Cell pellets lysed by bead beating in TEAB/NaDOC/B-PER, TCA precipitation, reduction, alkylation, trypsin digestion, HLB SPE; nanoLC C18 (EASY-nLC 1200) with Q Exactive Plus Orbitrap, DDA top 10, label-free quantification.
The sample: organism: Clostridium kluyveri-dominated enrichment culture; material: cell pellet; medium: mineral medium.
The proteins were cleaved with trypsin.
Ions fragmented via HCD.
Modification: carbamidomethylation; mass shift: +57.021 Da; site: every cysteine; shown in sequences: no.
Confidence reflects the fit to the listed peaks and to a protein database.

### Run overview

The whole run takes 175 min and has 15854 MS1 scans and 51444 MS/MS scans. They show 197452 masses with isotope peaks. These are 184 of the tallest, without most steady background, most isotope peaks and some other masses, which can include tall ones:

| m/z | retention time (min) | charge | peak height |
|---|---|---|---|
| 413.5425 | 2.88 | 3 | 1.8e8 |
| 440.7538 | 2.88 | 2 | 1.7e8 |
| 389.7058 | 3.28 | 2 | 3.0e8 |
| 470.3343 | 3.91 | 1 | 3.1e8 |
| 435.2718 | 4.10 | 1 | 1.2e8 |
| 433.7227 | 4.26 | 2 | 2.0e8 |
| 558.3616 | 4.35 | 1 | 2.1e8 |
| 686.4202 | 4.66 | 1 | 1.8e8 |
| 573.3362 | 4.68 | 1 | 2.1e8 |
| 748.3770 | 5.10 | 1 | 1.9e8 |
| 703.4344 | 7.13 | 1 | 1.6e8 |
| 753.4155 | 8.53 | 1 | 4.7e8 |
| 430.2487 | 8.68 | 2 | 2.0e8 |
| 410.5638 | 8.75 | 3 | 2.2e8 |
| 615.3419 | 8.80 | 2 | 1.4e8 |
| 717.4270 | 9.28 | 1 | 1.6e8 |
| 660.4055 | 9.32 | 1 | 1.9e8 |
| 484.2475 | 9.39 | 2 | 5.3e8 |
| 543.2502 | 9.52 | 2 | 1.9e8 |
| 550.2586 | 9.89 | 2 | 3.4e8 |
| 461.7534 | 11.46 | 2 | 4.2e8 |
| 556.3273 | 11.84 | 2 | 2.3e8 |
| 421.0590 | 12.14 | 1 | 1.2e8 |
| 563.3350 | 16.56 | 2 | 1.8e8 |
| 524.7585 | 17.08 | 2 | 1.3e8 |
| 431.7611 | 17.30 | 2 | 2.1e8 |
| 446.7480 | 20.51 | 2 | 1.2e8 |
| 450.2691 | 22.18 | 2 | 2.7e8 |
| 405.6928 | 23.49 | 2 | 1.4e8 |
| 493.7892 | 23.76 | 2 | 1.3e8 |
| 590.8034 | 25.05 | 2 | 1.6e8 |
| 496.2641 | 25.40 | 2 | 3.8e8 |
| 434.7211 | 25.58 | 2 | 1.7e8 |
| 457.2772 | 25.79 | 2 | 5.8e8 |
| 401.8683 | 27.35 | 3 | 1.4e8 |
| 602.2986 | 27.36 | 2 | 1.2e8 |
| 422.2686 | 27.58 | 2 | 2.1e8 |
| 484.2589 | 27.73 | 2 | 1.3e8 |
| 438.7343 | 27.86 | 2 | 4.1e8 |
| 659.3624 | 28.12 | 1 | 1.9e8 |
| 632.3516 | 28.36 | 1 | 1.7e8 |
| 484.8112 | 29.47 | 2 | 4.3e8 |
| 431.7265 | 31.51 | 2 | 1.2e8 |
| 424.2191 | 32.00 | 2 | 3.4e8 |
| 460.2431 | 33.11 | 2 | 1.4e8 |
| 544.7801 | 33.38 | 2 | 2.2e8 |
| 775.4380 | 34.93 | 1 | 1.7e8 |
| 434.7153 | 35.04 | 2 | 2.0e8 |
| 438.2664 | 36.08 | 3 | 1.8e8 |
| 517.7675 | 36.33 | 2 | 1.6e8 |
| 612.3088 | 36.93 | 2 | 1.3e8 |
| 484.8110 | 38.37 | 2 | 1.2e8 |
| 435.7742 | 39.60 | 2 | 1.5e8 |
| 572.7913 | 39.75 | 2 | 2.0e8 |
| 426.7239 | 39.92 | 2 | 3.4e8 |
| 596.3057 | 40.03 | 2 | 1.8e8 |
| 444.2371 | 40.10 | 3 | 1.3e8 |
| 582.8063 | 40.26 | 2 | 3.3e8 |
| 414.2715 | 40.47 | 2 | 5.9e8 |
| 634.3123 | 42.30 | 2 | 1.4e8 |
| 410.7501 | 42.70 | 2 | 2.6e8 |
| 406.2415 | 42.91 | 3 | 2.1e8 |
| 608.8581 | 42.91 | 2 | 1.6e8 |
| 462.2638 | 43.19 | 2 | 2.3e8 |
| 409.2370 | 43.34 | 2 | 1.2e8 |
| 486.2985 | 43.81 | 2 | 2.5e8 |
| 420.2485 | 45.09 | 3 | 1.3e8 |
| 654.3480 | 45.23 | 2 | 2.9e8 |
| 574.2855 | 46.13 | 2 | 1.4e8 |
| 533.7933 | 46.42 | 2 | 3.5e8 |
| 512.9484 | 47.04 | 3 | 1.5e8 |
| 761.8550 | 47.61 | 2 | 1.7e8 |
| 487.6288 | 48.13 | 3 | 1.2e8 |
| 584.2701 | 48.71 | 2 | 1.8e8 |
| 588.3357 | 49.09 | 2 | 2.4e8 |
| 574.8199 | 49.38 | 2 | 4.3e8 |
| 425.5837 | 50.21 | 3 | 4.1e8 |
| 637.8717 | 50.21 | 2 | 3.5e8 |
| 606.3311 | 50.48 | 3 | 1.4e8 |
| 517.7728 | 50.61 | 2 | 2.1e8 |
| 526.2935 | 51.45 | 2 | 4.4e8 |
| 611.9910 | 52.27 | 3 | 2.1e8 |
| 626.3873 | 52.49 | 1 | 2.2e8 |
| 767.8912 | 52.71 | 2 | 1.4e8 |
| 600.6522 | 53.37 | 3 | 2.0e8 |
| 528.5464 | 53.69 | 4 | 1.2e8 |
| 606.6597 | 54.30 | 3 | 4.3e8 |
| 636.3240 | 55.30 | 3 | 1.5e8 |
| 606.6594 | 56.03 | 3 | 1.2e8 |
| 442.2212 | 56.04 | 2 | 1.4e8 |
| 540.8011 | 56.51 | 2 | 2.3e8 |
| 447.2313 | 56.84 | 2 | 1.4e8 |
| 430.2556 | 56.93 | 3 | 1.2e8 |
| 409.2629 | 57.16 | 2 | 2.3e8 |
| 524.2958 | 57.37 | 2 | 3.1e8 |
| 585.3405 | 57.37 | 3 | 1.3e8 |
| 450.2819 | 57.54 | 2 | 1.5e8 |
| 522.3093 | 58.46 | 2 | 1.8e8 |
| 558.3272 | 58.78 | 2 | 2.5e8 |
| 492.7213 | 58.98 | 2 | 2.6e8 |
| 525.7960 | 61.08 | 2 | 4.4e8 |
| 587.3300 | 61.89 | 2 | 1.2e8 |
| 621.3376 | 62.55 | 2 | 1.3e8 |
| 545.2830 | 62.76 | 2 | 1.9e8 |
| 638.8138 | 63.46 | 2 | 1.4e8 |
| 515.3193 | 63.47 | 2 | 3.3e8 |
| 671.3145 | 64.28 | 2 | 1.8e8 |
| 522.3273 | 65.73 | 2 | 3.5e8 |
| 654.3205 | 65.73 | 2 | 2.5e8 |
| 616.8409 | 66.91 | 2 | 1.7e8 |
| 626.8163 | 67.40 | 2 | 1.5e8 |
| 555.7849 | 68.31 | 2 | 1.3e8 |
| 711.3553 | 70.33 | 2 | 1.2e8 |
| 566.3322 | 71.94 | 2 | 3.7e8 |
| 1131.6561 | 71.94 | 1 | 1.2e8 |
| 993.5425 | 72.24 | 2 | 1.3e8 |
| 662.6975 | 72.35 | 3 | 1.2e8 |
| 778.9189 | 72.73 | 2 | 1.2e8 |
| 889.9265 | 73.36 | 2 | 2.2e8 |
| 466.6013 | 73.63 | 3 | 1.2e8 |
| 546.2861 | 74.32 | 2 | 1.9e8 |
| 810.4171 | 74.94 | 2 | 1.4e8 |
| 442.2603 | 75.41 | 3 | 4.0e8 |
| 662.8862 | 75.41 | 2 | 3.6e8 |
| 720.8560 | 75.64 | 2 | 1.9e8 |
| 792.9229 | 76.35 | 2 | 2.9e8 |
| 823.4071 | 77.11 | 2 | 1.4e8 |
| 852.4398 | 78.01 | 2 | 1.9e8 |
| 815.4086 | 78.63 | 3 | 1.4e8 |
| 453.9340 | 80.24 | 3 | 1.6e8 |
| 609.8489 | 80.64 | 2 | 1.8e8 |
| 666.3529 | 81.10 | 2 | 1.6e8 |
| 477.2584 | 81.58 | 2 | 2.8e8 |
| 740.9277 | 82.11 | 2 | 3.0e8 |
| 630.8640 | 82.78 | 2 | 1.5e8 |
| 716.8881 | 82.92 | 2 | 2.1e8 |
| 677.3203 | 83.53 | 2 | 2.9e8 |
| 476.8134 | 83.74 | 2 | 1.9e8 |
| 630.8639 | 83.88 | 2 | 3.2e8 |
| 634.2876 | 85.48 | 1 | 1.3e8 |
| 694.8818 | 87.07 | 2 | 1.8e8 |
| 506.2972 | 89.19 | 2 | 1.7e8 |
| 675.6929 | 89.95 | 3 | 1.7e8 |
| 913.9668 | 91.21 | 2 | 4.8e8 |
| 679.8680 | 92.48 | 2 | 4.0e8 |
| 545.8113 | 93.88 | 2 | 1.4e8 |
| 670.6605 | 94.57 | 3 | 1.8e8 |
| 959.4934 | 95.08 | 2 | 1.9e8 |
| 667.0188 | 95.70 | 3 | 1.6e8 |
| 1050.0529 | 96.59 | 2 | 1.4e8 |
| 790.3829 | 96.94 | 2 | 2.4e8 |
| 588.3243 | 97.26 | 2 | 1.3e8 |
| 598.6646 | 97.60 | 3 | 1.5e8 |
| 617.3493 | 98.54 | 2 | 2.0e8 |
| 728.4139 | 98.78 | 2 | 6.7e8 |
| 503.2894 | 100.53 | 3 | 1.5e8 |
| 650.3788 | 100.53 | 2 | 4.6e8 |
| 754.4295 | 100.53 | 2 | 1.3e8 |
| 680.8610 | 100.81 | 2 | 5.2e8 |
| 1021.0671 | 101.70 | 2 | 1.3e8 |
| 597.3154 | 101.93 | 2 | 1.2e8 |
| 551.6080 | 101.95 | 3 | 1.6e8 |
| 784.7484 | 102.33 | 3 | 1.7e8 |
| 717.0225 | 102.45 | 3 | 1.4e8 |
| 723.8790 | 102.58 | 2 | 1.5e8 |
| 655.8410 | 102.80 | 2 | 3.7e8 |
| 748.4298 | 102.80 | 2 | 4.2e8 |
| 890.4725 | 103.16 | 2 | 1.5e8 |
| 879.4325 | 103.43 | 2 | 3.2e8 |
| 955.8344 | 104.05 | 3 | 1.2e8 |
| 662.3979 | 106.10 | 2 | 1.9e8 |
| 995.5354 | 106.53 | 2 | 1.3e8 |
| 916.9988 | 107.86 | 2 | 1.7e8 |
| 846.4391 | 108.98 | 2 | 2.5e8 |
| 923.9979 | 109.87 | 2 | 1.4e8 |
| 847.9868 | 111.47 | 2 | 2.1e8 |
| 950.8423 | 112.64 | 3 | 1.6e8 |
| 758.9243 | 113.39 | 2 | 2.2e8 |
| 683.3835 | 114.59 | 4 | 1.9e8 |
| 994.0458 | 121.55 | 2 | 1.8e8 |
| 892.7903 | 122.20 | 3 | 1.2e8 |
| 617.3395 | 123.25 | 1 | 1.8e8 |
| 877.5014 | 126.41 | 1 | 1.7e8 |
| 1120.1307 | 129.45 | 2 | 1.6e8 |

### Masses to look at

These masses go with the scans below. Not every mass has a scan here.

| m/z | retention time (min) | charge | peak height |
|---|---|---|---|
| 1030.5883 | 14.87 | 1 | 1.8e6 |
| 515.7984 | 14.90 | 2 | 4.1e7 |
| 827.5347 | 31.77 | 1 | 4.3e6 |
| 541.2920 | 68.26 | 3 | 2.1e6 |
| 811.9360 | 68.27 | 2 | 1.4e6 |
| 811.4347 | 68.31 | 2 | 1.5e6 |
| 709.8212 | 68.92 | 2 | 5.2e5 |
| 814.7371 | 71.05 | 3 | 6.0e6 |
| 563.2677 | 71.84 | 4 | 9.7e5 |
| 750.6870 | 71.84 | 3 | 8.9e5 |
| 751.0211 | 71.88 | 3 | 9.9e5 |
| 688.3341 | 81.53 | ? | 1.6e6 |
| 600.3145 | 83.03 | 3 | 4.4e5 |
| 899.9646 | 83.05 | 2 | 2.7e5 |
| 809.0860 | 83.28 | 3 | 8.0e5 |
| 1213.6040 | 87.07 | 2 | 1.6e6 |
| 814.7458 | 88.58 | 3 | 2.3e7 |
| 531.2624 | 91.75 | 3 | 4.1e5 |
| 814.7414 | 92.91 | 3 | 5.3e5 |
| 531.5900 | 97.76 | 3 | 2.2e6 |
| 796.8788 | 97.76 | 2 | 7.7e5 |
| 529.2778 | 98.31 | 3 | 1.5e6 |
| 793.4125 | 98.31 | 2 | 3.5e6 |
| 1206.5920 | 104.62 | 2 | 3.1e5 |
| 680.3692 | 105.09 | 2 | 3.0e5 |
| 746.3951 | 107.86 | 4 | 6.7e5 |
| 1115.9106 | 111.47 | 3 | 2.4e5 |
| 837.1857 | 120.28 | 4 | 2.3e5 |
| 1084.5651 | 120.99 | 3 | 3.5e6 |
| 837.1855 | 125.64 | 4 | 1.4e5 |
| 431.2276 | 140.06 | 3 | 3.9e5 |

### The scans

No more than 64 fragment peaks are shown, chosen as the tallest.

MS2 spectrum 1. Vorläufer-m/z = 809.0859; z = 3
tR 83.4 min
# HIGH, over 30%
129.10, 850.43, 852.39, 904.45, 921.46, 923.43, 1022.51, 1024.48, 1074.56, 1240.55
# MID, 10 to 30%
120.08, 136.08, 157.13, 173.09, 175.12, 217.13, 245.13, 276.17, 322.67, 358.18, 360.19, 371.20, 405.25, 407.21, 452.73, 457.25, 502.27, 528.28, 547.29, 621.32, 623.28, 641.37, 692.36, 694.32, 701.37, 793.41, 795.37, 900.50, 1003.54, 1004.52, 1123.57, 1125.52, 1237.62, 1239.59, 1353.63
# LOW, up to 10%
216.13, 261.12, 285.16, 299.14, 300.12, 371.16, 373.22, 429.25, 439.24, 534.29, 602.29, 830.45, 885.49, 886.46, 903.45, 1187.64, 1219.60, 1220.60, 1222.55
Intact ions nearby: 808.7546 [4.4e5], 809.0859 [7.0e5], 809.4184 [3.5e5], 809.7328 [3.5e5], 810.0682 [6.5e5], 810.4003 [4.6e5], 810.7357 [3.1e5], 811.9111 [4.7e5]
Labelled peaks: 136.08: Y immonium | 173.09: b2 | 175.12: y1 | 276.17: y2 | 407.21: y3 | 439.24: internal PLMP | 623.28: y5 | 694.32: y6 | 795.37: y7 | 852.39: y8 | 923.43: y9 | 1024.48: y10 | 1125.52: y11 | 1240.55: y12
Peptide: ATKPLMPYLAVN(+0.98)TTAGTASEMTR
Estimated confidence: 50%
Other candidates: ATKPLMPYLAVNTTAGTASEMTR isolated at M+1 (prob. 40%)
The extra dalton could be deamidation or an isotope peak.

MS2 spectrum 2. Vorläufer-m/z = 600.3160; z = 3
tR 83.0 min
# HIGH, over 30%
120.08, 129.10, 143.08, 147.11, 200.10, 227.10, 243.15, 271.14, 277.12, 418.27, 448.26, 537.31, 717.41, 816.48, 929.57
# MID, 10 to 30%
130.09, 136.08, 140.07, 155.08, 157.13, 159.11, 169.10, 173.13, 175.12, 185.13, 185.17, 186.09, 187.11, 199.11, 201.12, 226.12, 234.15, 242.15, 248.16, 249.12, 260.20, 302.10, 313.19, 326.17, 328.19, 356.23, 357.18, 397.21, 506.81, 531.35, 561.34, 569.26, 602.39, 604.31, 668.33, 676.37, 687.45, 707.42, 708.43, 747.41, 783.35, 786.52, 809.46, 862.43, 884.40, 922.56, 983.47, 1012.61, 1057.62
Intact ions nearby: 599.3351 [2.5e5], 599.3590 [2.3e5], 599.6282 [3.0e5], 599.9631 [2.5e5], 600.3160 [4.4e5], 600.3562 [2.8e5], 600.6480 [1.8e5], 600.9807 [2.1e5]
Labelled peaks: 120.08: F immonium | 129.10: y1-18 | 130.09: y1-17 | 136.08: Y immonium | 147.11: y1 | 199.11: y3^2+ | 234.15: y2 | 328.19: internal DVI | 397.21: y3 | 569.26: y5 | 604.31: b5 | 668.33: y6 | 783.35: y7 | 884.40: y8 | 983.47: y9
Peptide: NFKDVIVVTDVGDYSK
Estimated confidence: 90%
Other candidates: none

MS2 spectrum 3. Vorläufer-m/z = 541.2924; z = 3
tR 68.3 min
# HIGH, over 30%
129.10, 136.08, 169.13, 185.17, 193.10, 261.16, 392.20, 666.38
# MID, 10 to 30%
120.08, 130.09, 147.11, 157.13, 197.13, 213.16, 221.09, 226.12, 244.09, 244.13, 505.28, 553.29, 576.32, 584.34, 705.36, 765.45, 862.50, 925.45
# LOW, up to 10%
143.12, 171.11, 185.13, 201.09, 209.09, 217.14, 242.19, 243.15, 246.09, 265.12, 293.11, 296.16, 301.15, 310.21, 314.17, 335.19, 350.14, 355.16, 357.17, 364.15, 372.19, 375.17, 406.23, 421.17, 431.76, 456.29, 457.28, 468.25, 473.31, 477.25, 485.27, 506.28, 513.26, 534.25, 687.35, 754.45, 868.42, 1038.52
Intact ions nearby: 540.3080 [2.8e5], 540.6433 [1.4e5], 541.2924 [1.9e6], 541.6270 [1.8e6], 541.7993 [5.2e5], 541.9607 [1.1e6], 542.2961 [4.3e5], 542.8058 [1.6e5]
Labelled peaks: 129.10: y1-18 | 130.09: y1-17 | 136.08: Y immonium | 143.12: internal IG-28 | 147.11: y1 | 157.13: internal AL-28 | 171.11: internal IG | 185.13: internal AL | 185.17: a2 | 193.10: internal GY-28 | 201.09: internal EA | 213.16: b2 | 221.09: internal GY | 242.19: internal LK | 243.15: y2-18 | 244.09: internal DQ | 244.13: y2-17 | 246.09: internal MN | 261.16: y2 | 265.12: internal YE-28 | 293.11: internal YE | 296.16: internal EAL-18 | 314.17: internal EAL | 350.14: internal GYE | 364.15: internal YEA | 372.19: internal KDQ | 375.17: y3-17 | 392.20: y3 | 485.27: internal LKDQ | 505.28: y4 | 576.32: y5 | 584.34: b5 | 687.35: y6-18 | 705.36: y6 | 754.45: b7 | 868.42: y7 | 925.45: y8 | 1038.52: y9
Peptide: VLKDQIGYEALMNK
Estimated confidence: 99%
Other candidates: none

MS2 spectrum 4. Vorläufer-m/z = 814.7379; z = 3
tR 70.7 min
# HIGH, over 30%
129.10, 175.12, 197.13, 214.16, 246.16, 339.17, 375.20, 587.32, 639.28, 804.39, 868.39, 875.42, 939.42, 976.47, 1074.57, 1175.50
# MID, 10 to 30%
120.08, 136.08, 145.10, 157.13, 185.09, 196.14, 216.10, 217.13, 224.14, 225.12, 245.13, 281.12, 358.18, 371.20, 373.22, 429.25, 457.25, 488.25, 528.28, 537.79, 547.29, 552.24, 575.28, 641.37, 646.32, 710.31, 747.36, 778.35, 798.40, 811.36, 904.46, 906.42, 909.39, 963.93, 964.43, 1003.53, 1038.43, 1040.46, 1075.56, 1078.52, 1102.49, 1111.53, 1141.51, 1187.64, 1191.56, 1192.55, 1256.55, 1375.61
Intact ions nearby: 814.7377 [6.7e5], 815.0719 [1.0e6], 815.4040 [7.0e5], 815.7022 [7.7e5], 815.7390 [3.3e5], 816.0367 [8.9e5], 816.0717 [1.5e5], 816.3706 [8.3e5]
Labelled peaks: 136.08: Y immonium | 145.10: a2 | 175.12: y1 | 552.24: y4 | 575.28: y5-64 | 639.28: y5 | 646.32: y6-64 | 710.31: y6 | 747.36: y7-64 | 804.39: y8-64 | 811.36: y7 | 868.39: y8 | 875.42: y9-64 | 939.42: y9 | 976.47: y10-64 | 1040.46: y10 | 1141.51: y11 | 1192.55: y12-64 | 1256.55: y12
Peptide: ATKPLMPYLAVN(+0.98)TTAGTASEM(+15.99)TR isolated at M+1
Estimated confidence: 90%
Other candidates: none

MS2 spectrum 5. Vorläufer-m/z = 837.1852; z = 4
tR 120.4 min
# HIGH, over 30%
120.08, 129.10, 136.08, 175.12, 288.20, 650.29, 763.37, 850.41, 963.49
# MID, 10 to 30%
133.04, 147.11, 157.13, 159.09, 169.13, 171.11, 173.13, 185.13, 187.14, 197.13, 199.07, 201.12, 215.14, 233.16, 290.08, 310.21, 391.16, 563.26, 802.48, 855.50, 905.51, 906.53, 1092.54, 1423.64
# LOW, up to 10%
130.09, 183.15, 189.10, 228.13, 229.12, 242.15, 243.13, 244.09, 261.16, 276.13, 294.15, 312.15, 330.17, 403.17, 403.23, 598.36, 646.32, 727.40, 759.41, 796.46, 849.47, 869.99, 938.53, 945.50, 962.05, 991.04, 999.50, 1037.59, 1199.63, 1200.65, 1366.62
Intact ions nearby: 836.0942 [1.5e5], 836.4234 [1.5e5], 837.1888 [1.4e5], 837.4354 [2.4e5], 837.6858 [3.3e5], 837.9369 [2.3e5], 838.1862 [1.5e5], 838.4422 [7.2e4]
Labelled peaks: 120.08: F immonium | 133.04: C(cam) immonium | 157.13: internal IA-28 | 169.13: internal PV-28 | 171.11: internal LG | 173.13: internal LS-28 | 175.12: y1 | 185.13: internal IA | 197.13: internal PV | 201.12: internal LS | 215.14: internal LE-28 | 228.13: internal NL | 229.12: internal IN(+0.98) | 242.15: internal ALG | 243.13: internal LE | 244.09: internal EN | 276.13: internal GFA | 288.20: y2 | 290.08: internal CE | 310.21: internal PVI | 312.15: internal ELS-18 | 330.17: internal ELS | 391.16: internal N(+0.98)GFA | 403.17: internal CEL | 403.23: y3 | 563.26: y4 | 598.36: b5 | 650.29: y5 | 727.40: b6 | 763.37: y6 | 796.46: b15^2+ | 850.41: y7 | 855.50: b7 | 869.99: b16^2+ | 905.51: b17^2+ | 945.50: y8-18 | 962.05: b18^2+ | 963.49: y8 | 1092.54: y9 | 1366.62: y12 | 1423.64: y13
Peptide: KLENLEKPVIAAIN(+0.98)GFALGGGCELSLSCDIR
Estimated confidence: 85%
Other candidates: none

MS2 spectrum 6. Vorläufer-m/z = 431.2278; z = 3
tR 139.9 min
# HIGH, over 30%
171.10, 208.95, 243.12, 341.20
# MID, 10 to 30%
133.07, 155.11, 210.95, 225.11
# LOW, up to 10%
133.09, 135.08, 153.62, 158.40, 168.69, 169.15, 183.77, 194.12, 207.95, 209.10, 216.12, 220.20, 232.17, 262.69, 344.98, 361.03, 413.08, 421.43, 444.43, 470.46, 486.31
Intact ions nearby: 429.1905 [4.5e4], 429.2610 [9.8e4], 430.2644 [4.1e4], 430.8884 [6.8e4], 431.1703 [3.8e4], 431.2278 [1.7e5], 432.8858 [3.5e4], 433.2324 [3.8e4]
Labelled peaks: no assignments
Peptide: no peptide assigned

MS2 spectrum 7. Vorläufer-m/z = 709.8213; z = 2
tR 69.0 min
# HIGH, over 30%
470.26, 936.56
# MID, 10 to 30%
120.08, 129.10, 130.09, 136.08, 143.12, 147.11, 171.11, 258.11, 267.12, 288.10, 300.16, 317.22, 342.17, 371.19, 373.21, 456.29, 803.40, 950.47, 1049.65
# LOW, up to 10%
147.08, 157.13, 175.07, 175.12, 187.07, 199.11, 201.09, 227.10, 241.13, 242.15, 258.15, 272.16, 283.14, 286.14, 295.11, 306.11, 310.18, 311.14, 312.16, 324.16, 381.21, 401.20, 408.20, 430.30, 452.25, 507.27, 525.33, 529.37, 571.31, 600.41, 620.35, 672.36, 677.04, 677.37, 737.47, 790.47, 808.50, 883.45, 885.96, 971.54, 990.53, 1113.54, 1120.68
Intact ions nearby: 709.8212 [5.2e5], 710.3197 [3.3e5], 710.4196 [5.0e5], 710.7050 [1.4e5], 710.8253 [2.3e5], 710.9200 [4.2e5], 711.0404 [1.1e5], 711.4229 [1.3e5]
Labelled peaks: 120.08: F immonium | 129.10: y1-18 | 130.09: y1-17 | 136.08: Y immonium | 147.08: a2 | 147.11: y1 | 175.07: b2 | 199.11: internal TP | 227.10: internal PE | 258.15: y2-18 | 267.12: internal MY-28 | 283.14: internal YF-28 | 288.10: b3-18 | 295.11: internal MY | 306.11: b3 | 311.14: internal YF | 324.16: internal PPE | 373.21: y3 | 452.25: y4-18 | 470.26: y4 | 571.31: y5 | 672.36: y6 | 803.40: y7 | 950.47: y8 | 1113.54: y9
Peptide: SSMYFMTTPPEK
Estimated confidence: 99%
Other candidates: none
Likely co-fragmented peptide: IGEAIGAAHAVIGLK, 2+, precursor 710.42. Ions: 171.11: b2 | 300.16: b3 | 317.22: y3 | 371.19: b4 | 430.30: y4 | 529.37: y5 | 600.41: y6 | 737.47: y7 | 808.50: y8 | 936.56: y10 | 990.53: b11 | 1049.65: y11

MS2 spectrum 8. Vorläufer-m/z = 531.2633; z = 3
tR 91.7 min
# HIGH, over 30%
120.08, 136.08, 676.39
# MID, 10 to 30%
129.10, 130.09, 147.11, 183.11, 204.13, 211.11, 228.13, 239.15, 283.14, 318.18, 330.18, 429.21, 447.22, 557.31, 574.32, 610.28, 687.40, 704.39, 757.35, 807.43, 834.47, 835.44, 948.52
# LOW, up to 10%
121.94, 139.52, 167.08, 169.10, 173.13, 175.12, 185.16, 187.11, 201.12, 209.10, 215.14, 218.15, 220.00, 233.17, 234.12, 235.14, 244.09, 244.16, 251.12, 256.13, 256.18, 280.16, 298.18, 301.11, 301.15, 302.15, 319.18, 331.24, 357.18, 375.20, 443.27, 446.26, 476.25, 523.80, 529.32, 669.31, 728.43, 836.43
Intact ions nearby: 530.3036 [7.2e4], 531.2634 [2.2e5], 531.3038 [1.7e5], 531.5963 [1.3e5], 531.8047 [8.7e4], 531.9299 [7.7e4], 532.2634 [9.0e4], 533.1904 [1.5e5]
Labelled peaks: 120.08: b2-17^2+ | 129.10: y1-18 | 130.09: y1-17 | 136.08: Y immonium | 147.11: y1 | 187.11: y2-17 | 204.13: y2 | 239.15: b2-17 | 244.09: internal EN | 256.18: b2 | 301.15: y3-17 | 302.15: internal PFG | 318.18: y3 | 429.21: y4-18 | 447.22: y4 | 610.28: y5 | 676.39: a6 | 704.39: b6 | 757.35: y6
Peptide: VRPFGFMFYENGK
Estimated confidence: 99%
Other candidates: none

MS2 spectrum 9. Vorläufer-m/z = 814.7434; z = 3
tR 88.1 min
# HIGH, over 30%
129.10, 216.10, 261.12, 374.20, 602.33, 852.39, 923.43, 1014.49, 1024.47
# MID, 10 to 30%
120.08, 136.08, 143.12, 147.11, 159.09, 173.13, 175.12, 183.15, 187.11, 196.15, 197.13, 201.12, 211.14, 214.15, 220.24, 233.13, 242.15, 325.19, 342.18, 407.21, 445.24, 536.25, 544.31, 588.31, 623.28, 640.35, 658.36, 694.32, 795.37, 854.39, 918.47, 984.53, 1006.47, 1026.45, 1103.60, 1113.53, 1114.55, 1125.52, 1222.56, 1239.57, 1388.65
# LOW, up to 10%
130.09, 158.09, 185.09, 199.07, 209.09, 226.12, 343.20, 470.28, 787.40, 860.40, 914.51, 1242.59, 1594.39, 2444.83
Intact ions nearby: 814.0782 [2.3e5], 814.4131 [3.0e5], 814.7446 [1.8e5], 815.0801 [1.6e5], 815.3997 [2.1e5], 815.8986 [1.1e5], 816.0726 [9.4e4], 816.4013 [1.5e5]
Labelled peaks: 136.08: Y immonium | 158.09: y1-17 | 175.12: y1 | 374.20: internal PYL | 407.21: y3 | 445.24: internal PYLA | 536.25: y4 | 544.31: internal PYLAV | 623.28: y5 | 640.35: b6-18 | 658.36: b6 | 694.32: y6 | 795.37: y7 | 852.39: y8 | 918.47: b8 | 923.43: y9 | 1024.47: y10 | 1125.52: y11 | 1239.57: y12
Peptide: ATKPLM(+15.99)PYLAVNTTAGTASEMTR isolated at M+2
Estimated confidence: 95%
Other candidates: none

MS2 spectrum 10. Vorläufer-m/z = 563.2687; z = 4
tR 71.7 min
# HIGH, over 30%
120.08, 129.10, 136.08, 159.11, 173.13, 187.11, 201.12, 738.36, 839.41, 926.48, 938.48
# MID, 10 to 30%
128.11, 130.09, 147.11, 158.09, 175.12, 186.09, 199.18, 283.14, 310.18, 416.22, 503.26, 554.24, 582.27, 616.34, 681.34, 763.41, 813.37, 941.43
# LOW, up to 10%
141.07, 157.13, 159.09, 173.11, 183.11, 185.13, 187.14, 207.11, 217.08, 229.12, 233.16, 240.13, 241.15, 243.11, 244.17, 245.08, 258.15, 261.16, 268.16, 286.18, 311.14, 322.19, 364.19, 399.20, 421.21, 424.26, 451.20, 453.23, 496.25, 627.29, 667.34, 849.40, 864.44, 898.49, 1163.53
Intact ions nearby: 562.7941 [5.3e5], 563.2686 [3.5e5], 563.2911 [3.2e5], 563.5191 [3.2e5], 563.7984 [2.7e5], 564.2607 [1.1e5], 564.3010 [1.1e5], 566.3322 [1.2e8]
Labelled peaks: 120.08: F immonium | 129.10: y1-18 | 130.09: y1-17 | 136.08: Y immonium | 147.11: y1 | 310.18: y2 | 421.21: y3-18 | 554.24: y4 | 582.27: y9^2+ | 667.34: y5 | 813.37: b7-17 | 941.43: b8-18 | 1163.53: y9
Peptide: IKQDTEDEKYGEFLDEYK
Estimated confidence: 90%
Other candidates: none

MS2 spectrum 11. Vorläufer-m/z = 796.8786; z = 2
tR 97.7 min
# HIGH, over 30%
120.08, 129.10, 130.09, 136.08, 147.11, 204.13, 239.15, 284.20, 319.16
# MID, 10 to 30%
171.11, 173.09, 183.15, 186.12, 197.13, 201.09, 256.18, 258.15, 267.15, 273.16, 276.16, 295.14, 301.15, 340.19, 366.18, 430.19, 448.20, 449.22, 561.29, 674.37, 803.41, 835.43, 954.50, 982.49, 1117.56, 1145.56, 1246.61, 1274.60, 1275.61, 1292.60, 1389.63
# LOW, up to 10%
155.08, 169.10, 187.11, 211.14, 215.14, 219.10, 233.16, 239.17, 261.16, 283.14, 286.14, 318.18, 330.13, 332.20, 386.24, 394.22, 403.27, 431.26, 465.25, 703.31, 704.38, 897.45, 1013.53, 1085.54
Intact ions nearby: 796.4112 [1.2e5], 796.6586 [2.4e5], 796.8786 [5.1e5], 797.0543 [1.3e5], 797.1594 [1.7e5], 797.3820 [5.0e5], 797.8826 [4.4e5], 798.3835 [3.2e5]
Compared with scan 8, the neutral mass is about 0.97 Da heavier. Shared peaks include that scan's b2, b6, y1 and y2. Moved by the same mass: scan 8's y3 to 319.16, y4 to 448.20.
Labelled peaks: 120.08: F immonium | 129.10: y1-18 | 130.09: y1-17 | 136.08: Y immonium | 147.11: y1 | 186.12: y2-18 | 187.11: y2-17 | 204.13: y2 | 239.15: b2-17 | 256.18: b2 | 301.15: y3-18 | 319.16: y3 | 430.19: y4-18 | 448.20: y4 | 449.22: internal PFGF | 704.38: b6 | 835.43: b7 | 954.50: a8 | 982.49: b8 | 1117.56: a9 | 1145.56: b9 | 1246.61: a10 | 1274.60: b10 | 1275.61: b10 iso1 | 1389.63: b11
Peptide: VRPFGFMFYEN(+0.98)GK
Estimated confidence: 99%
Other candidates: none

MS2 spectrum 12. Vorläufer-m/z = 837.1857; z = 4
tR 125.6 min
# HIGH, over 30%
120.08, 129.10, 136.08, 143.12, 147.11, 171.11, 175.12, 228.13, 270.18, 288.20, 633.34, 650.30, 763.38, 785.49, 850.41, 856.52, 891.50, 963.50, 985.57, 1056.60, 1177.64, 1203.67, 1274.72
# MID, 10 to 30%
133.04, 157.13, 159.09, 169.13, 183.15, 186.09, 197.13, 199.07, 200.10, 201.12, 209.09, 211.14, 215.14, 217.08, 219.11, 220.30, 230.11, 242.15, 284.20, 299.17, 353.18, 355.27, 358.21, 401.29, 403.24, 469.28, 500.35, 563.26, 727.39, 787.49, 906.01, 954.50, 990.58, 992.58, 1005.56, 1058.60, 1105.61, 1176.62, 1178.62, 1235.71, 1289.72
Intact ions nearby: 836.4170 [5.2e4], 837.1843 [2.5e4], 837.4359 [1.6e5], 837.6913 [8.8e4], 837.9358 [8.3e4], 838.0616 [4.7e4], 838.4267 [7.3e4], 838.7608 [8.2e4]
The same precursor as scan 5, but 5 min later. Recurring here: scan 5's y1, y2, y3, y4, y5, y6, y7 and y8.
Labelled peaks: 120.08: F immonium | 133.04: C(cam) immonium | 175.12: y1 | 228.13: internal LGG | 242.15: internal ALG | 284.20: internal VIA | 288.20: y2 | 299.17: internal ALGG | 403.24: y3 | 563.26: y4 | 650.30: y5 | 727.39: b6 | 763.38: y6 | 850.41: y7 | 954.50: y27^3+ | 963.50: y8 | 990.58: b19^2+ | 1235.71: b11 | 1289.72: b12-17
Peptide: KLENLEKPVIAAIN(+0.98)GFALGGGCELSLSCDIR
Estimated confidence: 85%
Other candidates: none

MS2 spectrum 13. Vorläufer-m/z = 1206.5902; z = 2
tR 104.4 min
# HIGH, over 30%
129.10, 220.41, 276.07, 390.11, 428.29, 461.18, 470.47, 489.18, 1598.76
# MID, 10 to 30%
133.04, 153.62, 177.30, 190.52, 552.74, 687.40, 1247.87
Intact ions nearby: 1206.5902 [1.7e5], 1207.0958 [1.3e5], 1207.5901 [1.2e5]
Labelled peaks: 129.10: y1-18 | 133.04: a1 | 276.07: b2 | 390.11: b3 | 428.29: y4 | 461.18: a4 | 489.18: b4 | 687.40: y7 | 1598.76: y16
Peptide: CDNVILVN(+0.98)GYGYADAVSATPLAK
Estimated confidence: 90%
Other candidates: none

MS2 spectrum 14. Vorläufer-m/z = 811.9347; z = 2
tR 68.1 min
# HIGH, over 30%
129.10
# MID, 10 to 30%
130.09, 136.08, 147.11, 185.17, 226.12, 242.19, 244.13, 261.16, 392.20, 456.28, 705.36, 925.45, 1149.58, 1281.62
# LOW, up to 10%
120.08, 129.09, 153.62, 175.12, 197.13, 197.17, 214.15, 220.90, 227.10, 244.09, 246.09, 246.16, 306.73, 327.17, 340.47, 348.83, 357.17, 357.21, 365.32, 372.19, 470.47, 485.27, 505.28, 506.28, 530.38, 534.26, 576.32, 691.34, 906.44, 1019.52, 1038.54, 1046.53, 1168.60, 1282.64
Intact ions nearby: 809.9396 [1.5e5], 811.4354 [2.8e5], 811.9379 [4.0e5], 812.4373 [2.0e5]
Labelled peaks: 129.10: y1-18 | 130.09: y1-17 | 136.08: Y immonium | 147.11: y1 | 185.17: a2 | 242.19: internal LK | 244.09: internal DQ | 244.13: y2-17 | 246.09: internal MN | 261.16: y2 | 357.21: internal LKD | 372.19: internal KDQ | 392.20: y3 | 456.28: b4 | 485.27: internal LKDQ | 505.28: y4 | 576.32: y5 | 705.36: y6 | 925.45: y8 | 1038.54: y9 | 1149.58: y10-17 | 1281.62: y11
Peptide: VLKDQIGYEALMNK isolated at M+1
Estimated confidence: 99%
Other candidates: none

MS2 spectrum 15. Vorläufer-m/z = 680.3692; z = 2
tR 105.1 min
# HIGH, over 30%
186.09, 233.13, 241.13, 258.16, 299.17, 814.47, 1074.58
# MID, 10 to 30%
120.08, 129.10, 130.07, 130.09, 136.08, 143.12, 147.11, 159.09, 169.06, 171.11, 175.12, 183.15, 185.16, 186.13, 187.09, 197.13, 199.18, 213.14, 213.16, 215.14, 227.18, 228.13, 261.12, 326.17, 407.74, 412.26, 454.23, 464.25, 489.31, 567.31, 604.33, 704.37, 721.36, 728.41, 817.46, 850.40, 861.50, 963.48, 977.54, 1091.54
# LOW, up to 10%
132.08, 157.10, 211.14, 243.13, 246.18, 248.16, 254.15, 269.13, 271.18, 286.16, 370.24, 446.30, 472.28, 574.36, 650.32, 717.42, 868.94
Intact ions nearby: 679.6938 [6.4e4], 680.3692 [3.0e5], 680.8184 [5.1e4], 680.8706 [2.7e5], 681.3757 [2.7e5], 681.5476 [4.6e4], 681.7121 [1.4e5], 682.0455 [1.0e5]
Labelled peaks: 129.10: y1-18 | 130.09: y1-17 | 136.08: Y immonium | 147.11: y1 | 159.09: W immonium | 248.16: y2 | 258.16: a2 | 286.16: b2 | 326.17: internal PLD | 407.74: y7^2+ | 454.23: internal PLDQ | 472.28: y4-17 | 489.31: y4 | 567.31: internal PLDQL | 604.33: y5 | 717.42: y6 | 814.47: y7 | 977.54: y8 | 1074.58: y9
Peptide: WVPYPLDQLTK
Estimated confidence: 99%
Other candidates: none

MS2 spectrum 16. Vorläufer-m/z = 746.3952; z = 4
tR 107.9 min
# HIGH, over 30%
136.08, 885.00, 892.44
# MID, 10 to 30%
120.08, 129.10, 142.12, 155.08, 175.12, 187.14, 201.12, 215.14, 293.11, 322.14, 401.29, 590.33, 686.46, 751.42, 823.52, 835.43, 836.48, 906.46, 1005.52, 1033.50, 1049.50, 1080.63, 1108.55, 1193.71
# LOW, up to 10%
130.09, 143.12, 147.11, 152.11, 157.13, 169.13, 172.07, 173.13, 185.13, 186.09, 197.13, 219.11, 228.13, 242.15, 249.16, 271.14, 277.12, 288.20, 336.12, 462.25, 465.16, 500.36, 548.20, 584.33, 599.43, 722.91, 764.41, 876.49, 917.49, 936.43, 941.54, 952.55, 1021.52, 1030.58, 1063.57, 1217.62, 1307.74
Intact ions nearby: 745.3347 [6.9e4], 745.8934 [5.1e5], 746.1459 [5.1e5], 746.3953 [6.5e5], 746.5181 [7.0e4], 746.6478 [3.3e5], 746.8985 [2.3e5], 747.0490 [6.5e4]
Labelled peaks: 136.08: Y immonium | 155.08: internal PG | 175.12: y1 | 187.14: a2 | 197.13: b2-18 | 215.14: b2 | 228.13: internal NL | 242.15: internal LQ | 288.20: y2 | 293.11: internal YE | 322.14: internal SAY | 336.12: internal N(+0.98)GY | 401.29: y3 | 462.25: internal PGIGH | 465.16: internal N(+0.98)GYE | 500.36: y4 | 590.33: y16^3+ | 599.43: y5 | 686.46: y6 | 722.91: y12^2+ | 751.42: y13^2+ | 823.52: y7 | 836.48: y15^2+ | 876.49: y16-17^2+ | 885.00: y16^2+ | 936.43: b9 | 941.54: y17^2+ | 952.55: y8 | 1080.63: y9 | 1193.71: y10 | 1307.74: y11
Peptide: LTN(+0.98)GYEVSAYIPGIGHNLQEHSVVLIR isolated at M+2
Estimated confidence: 90%
Other candidates: none

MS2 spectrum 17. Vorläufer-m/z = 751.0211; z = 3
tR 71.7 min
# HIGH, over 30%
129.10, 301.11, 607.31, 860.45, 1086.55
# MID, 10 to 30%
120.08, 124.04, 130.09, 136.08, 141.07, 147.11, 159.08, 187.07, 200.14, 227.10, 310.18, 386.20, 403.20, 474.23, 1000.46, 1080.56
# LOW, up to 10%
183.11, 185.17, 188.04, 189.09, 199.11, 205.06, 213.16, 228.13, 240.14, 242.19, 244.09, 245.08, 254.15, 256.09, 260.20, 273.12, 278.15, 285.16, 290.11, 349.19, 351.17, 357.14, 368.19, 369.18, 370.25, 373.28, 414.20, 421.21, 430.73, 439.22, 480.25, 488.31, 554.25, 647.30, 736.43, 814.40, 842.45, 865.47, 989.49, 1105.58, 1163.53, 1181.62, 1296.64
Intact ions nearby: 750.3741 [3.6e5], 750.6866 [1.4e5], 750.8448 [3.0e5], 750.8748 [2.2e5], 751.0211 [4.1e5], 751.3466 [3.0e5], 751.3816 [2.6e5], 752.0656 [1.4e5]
Labelled peaks: 120.08: F immonium | 129.10: y1-18 | 130.09: y1-17 | 136.08: Y immonium | 147.11: y1 | 242.19: b2 | 310.18: y2 | 370.25: b3 | 421.21: y3-18 | 439.22: y3 | 554.25: y4 | 814.40: y6 | 1000.46: y8 | 1163.53: y9
Peptide: IKQDTEDEKYGEFLDEYK isolated at M+1
Estimated confidence: 99%
Other candidates: none

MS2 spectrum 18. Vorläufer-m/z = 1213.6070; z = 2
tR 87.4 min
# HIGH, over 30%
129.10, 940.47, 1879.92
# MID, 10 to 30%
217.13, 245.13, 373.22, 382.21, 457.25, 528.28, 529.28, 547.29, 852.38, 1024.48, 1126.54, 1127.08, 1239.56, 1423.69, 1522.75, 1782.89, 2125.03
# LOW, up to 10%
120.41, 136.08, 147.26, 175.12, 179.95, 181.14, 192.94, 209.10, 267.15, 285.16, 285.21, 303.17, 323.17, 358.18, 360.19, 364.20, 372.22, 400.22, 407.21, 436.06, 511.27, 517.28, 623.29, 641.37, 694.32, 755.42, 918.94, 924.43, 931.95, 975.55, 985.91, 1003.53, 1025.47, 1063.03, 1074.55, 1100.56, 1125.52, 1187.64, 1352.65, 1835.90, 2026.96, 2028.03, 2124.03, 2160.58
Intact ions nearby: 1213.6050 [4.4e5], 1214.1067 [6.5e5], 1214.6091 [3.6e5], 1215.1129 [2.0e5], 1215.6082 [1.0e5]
Labelled peaks: 136.08: Y immonium | 175.12: y1 | 407.21: y3 | 623.29: y5 | 694.32: y6 | 852.38: y8 | 1024.48: y10 | 1125.52: y11 | 1126.54: y11 iso1 | 1239.56: y12 | 1522.75: y15 | 1782.89: y17 | 2026.96: y19 | 2124.03: y20 | 2125.03: y20 iso1
Peptide: ATKPLMPYLAVNTTAGTASEMTR isolated at M+2
Estimated confidence: 85%
Other candidates: none

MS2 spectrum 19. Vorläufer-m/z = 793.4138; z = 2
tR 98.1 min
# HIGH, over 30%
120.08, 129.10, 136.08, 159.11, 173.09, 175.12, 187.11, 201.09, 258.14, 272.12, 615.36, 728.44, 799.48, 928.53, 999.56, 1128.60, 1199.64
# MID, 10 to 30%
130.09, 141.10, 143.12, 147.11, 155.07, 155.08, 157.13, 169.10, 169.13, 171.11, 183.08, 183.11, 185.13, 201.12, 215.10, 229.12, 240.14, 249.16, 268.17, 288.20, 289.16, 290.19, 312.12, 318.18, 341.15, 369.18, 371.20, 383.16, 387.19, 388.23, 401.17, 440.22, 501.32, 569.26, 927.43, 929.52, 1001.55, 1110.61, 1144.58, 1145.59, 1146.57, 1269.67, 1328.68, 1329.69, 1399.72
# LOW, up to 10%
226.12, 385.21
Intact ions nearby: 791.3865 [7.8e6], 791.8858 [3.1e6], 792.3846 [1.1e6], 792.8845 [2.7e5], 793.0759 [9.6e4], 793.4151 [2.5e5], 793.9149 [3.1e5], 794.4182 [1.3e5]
Labelled peaks: 143.12: internal VA-28 | 157.13: internal AI-28 | 159.11: a2 | 169.10: b2-18 | 171.11: internal VA | 173.09: internal AE-28 | 175.12: y1 | 183.08: internal AE-18 | 185.13: internal AI | 187.11: b2 | 201.09: internal AE | 240.14: b3-18 | 258.14: b3 | 272.12: internal AEA | 289.16: y2 | 369.18: b4-18 | 371.20: y3-17 | 385.21: internal AEAI | 387.19: b4 | 388.23: y3 | 401.17: internal AEAE | 440.22: b5-18 | 501.32: y4 | 569.26: b6-18 | 615.36: y5 | 728.44: y6 | 799.48: y7 | 928.53: y8 | 999.56: y9 | 1128.60: y10 | 1199.64: y11 | 1328.68: y12 | 1329.69: y12 iso1 | 1399.72: y13
Peptide: SVAEAEAEAINLVNR
Estimated confidence: 99%
Other candidates: none

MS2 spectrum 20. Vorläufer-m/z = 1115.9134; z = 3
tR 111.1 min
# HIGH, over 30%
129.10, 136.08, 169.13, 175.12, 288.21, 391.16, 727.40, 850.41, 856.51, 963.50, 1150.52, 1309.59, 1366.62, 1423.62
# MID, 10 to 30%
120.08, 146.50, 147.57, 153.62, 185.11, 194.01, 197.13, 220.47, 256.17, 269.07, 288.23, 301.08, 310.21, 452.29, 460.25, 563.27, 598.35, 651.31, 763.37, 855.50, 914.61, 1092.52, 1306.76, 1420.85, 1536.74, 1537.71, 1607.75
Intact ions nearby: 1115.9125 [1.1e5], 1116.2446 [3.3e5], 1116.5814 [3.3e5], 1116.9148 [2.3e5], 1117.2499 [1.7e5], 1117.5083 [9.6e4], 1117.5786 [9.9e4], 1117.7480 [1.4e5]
The same neutral mass as scan 12, at another charge, but 14 min earlier. Shared peaks include scan 12's b6, y1, y2, y4, y6, y7 and y8.
Labelled peaks: 120.08: F immonium | 169.13: internal PV-28 | 175.12: y1 | 197.13: internal PV | 256.17: internal IAA | 288.21: y2 | 310.21: internal PVI | 391.16: internal N(+0.98)GFA | 452.29: internal PVIAA | 563.27: y4 | 598.35: b5 | 727.40: b6 | 763.37: y6 | 850.41: y7 | 855.50: b7 | 963.50: y8 | 1092.52: y9 | 1306.76: b12 | 1309.59: y11 | 1366.62: y12 | 1423.62: y13 | 1536.74: y14 | 1607.75: y15
Peptide: KLENLEKPVIAAIN(+0.98)GFALGGGCELSLSCDIR
Estimated confidence: 65%
Other candidates: KLENLEKPVIAAINGFALGGGCELSLSCDIR isolated at M+1 (prob. 25%)
The extra dalton could be deamidation or an isotope peak.

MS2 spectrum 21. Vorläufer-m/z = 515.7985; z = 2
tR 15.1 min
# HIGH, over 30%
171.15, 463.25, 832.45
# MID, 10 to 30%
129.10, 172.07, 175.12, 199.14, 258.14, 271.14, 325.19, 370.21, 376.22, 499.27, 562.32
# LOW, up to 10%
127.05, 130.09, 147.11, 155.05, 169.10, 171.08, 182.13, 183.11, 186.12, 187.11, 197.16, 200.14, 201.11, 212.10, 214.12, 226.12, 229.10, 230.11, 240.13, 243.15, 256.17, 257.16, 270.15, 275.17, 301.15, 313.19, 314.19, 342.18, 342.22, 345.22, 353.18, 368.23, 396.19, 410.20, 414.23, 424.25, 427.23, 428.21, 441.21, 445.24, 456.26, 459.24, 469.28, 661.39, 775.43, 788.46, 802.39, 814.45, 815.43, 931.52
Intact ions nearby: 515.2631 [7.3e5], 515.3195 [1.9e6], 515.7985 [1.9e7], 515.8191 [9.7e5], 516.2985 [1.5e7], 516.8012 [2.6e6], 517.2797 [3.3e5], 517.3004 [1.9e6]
Labelled peaks: 129.10: y1-18 | 130.09: y1-17 | 147.11: y1 | 169.10: internal VS-18 | 171.15: a2 | 172.07: internal GN | 186.12: internal NV-28 | 187.11: internal VS | 199.14: b2 | 212.10: internal TQ-18 | 214.12: internal NV | 230.11: internal TQ | 256.17: b3 | 257.16: y2-18 | 258.14: y2-17 | 271.14: internal VGN | 275.17: y2 | 313.19: internal NVV | 353.18: b4-17 | 370.21: b4 | 376.22: y3 | 445.24: y4-18 | 463.25: y4 | 469.28: b5 | 562.32: y5 | 661.39: y6 | 775.43: y7 | 814.45: y8-18 | 815.43: y8-17 | 832.45: y8 | 931.52: y9
Peptide: VVGNVVSTQK
Estimated confidence: 99%
Other candidates: none

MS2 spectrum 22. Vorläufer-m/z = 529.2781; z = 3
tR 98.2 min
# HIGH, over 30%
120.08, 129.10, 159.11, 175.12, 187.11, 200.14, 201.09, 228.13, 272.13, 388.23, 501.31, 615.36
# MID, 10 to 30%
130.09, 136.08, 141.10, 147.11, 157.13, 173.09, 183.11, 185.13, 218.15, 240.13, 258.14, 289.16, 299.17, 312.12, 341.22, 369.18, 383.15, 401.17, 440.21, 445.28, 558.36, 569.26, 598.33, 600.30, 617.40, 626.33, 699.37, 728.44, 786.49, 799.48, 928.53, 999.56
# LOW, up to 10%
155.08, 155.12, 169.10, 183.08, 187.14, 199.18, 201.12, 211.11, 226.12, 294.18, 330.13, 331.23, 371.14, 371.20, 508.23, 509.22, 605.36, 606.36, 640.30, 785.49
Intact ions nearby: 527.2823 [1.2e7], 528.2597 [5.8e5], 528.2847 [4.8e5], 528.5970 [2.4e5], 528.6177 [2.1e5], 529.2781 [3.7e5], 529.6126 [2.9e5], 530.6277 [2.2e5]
Same neutral mass as scan 19, in a different charge state and at about the same time. The peaks in common include scan 19's y2, y3, y4, y5, y6, y7, y8 and y9.
Labelled peaks: 157.13: internal AI-28 | 159.11: a2 | 169.10: b2-18 | 173.09: internal AE-28 | 175.12: y1 | 183.08: internal AE-18 | 185.13: internal AI | 187.11: b2 | 200.14: internal IN-28 | 201.09: internal AE | 228.13: internal IN | 240.13: b3-18 | 258.14: b3 | 272.13: internal AEA | 289.16: y2 | 299.17: internal AIN | 312.12: internal EAE-18 | 330.13: internal EAE | 341.22: internal INL | 369.18: b4-18 | 371.20: y3-17 | 388.23: y3 | 401.17: internal AEAE | 440.21: b5-18 | 501.31: y4 | 569.26: b6-18 | 598.33: y5-17 | 615.36: y5 | 728.44: y6 | 799.48: y7 | 928.53: y8 | 999.56: y9
Peptide: SVAEAEAEAINLVNR
Estimated confidence: 99%
Other candidates: none

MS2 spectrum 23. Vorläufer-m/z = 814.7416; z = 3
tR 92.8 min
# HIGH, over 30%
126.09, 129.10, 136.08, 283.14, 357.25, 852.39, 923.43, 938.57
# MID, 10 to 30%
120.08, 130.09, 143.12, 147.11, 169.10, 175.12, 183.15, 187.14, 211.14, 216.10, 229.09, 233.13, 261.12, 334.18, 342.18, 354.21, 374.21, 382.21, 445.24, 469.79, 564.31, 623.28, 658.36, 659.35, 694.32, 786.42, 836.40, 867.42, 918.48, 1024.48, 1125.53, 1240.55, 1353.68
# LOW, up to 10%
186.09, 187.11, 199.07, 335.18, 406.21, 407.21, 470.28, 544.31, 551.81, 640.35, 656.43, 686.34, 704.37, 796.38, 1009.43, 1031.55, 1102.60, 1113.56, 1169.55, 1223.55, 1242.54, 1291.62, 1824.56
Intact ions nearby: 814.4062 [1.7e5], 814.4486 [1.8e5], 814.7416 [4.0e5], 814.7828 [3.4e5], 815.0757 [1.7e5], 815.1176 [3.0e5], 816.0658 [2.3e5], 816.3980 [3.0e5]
Labelled peaks: 136.08: Y immonium | 175.12: y1 | 374.21: internal PYL | 407.21: y3 | 445.24: internal PYLA | 544.31: internal PYLAV | 551.81: b10^2+ | 623.28: y5 | 640.35: b6-18 | 658.36: b6 | 694.32: y6 | 786.42: b15-18^2+ | 852.39: y8 | 918.48: b8 | 923.43: y9 | 1024.48: y10 | 1031.55: b9 | 1102.60: b10 | 1125.53: y11 | 1240.55: y12
Peptide: ATKPLM(+15.99)PYLAVN(+0.98)TTAGTASEMTR isolated at M+1
Estimated confidence: 90%
Other candidates: none

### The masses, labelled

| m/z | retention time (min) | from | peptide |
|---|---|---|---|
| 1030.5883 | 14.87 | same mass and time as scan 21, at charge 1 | VVGNVVSTQK |
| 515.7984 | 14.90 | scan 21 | VVGNVVSTQK |
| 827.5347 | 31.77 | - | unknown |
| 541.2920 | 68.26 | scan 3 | VLKDQIGYEALMNK |
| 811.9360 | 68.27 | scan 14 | VLKDQIGYEALMNK isolated at M+1 |
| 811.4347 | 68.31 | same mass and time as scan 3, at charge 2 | VLKDQIGYEALMNK |
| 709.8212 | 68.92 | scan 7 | SSMYFMTTPPEK |
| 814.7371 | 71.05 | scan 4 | ATKPLMPYLAVN(+0.98)TTAGTASEM(+15.99)TR isolated at M+1 |
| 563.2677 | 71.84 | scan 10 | IKQDTEDEKYGEFLDEYK |
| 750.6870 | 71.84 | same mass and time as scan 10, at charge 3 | IKQDTEDEKYGEFLDEYK |
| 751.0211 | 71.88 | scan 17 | IKQDTEDEKYGEFLDEYK isolated at M+1 |
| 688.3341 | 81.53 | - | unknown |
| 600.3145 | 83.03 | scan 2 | NFKDVIVVTDVGDYSK |
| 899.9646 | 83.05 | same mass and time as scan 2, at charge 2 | NFKDVIVVTDVGDYSK |
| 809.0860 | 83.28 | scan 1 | ATKPLMPYLAVN(+0.98)TTAGTASEMTR (uncertain) |
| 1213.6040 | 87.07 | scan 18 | ATKPLMPYLAVNTTAGTASEMTR isolated at M+2 |
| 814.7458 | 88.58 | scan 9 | ATKPLM(+15.99)PYLAVNTTAGTASEMTR isolated at M+2 |
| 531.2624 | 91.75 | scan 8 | VRPFGFMFYENGK |
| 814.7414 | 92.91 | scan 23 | ATKPLM(+15.99)PYLAVN(+0.98)TTAGTASEMTR isolated at M+1 |
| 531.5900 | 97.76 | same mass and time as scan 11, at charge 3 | VRPFGFMFYEN(+0.98)GK |
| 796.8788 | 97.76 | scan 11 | VRPFGFMFYEN(+0.98)GK |
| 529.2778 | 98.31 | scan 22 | SVAEAEAEAINLVNR |
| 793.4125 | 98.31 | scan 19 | SVAEAEAEAINLVNR |
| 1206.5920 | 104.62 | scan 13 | CDNVILVN(+0.98)GYGYADAVSATPLAK |
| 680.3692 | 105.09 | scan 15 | WVPYPLDQLTK |
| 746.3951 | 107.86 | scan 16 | LTN(+0.98)GYEVSAYIPGIGHNLQEHSVVLIR isolated at M+2 |
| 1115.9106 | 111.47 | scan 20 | KLENLEKPVIAAIN(+0.98)GFALGGGCELSLSCDIR (uncertain) |
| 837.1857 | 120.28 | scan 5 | KLENLEKPVIAAIN(+0.98)GFALGGGCELSLSCDIR |
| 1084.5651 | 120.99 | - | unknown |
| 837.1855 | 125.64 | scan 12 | KLENLEKPVIAAIN(+0.98)GFALGGGCELSLSCDIR |
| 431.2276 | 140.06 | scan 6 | unknown |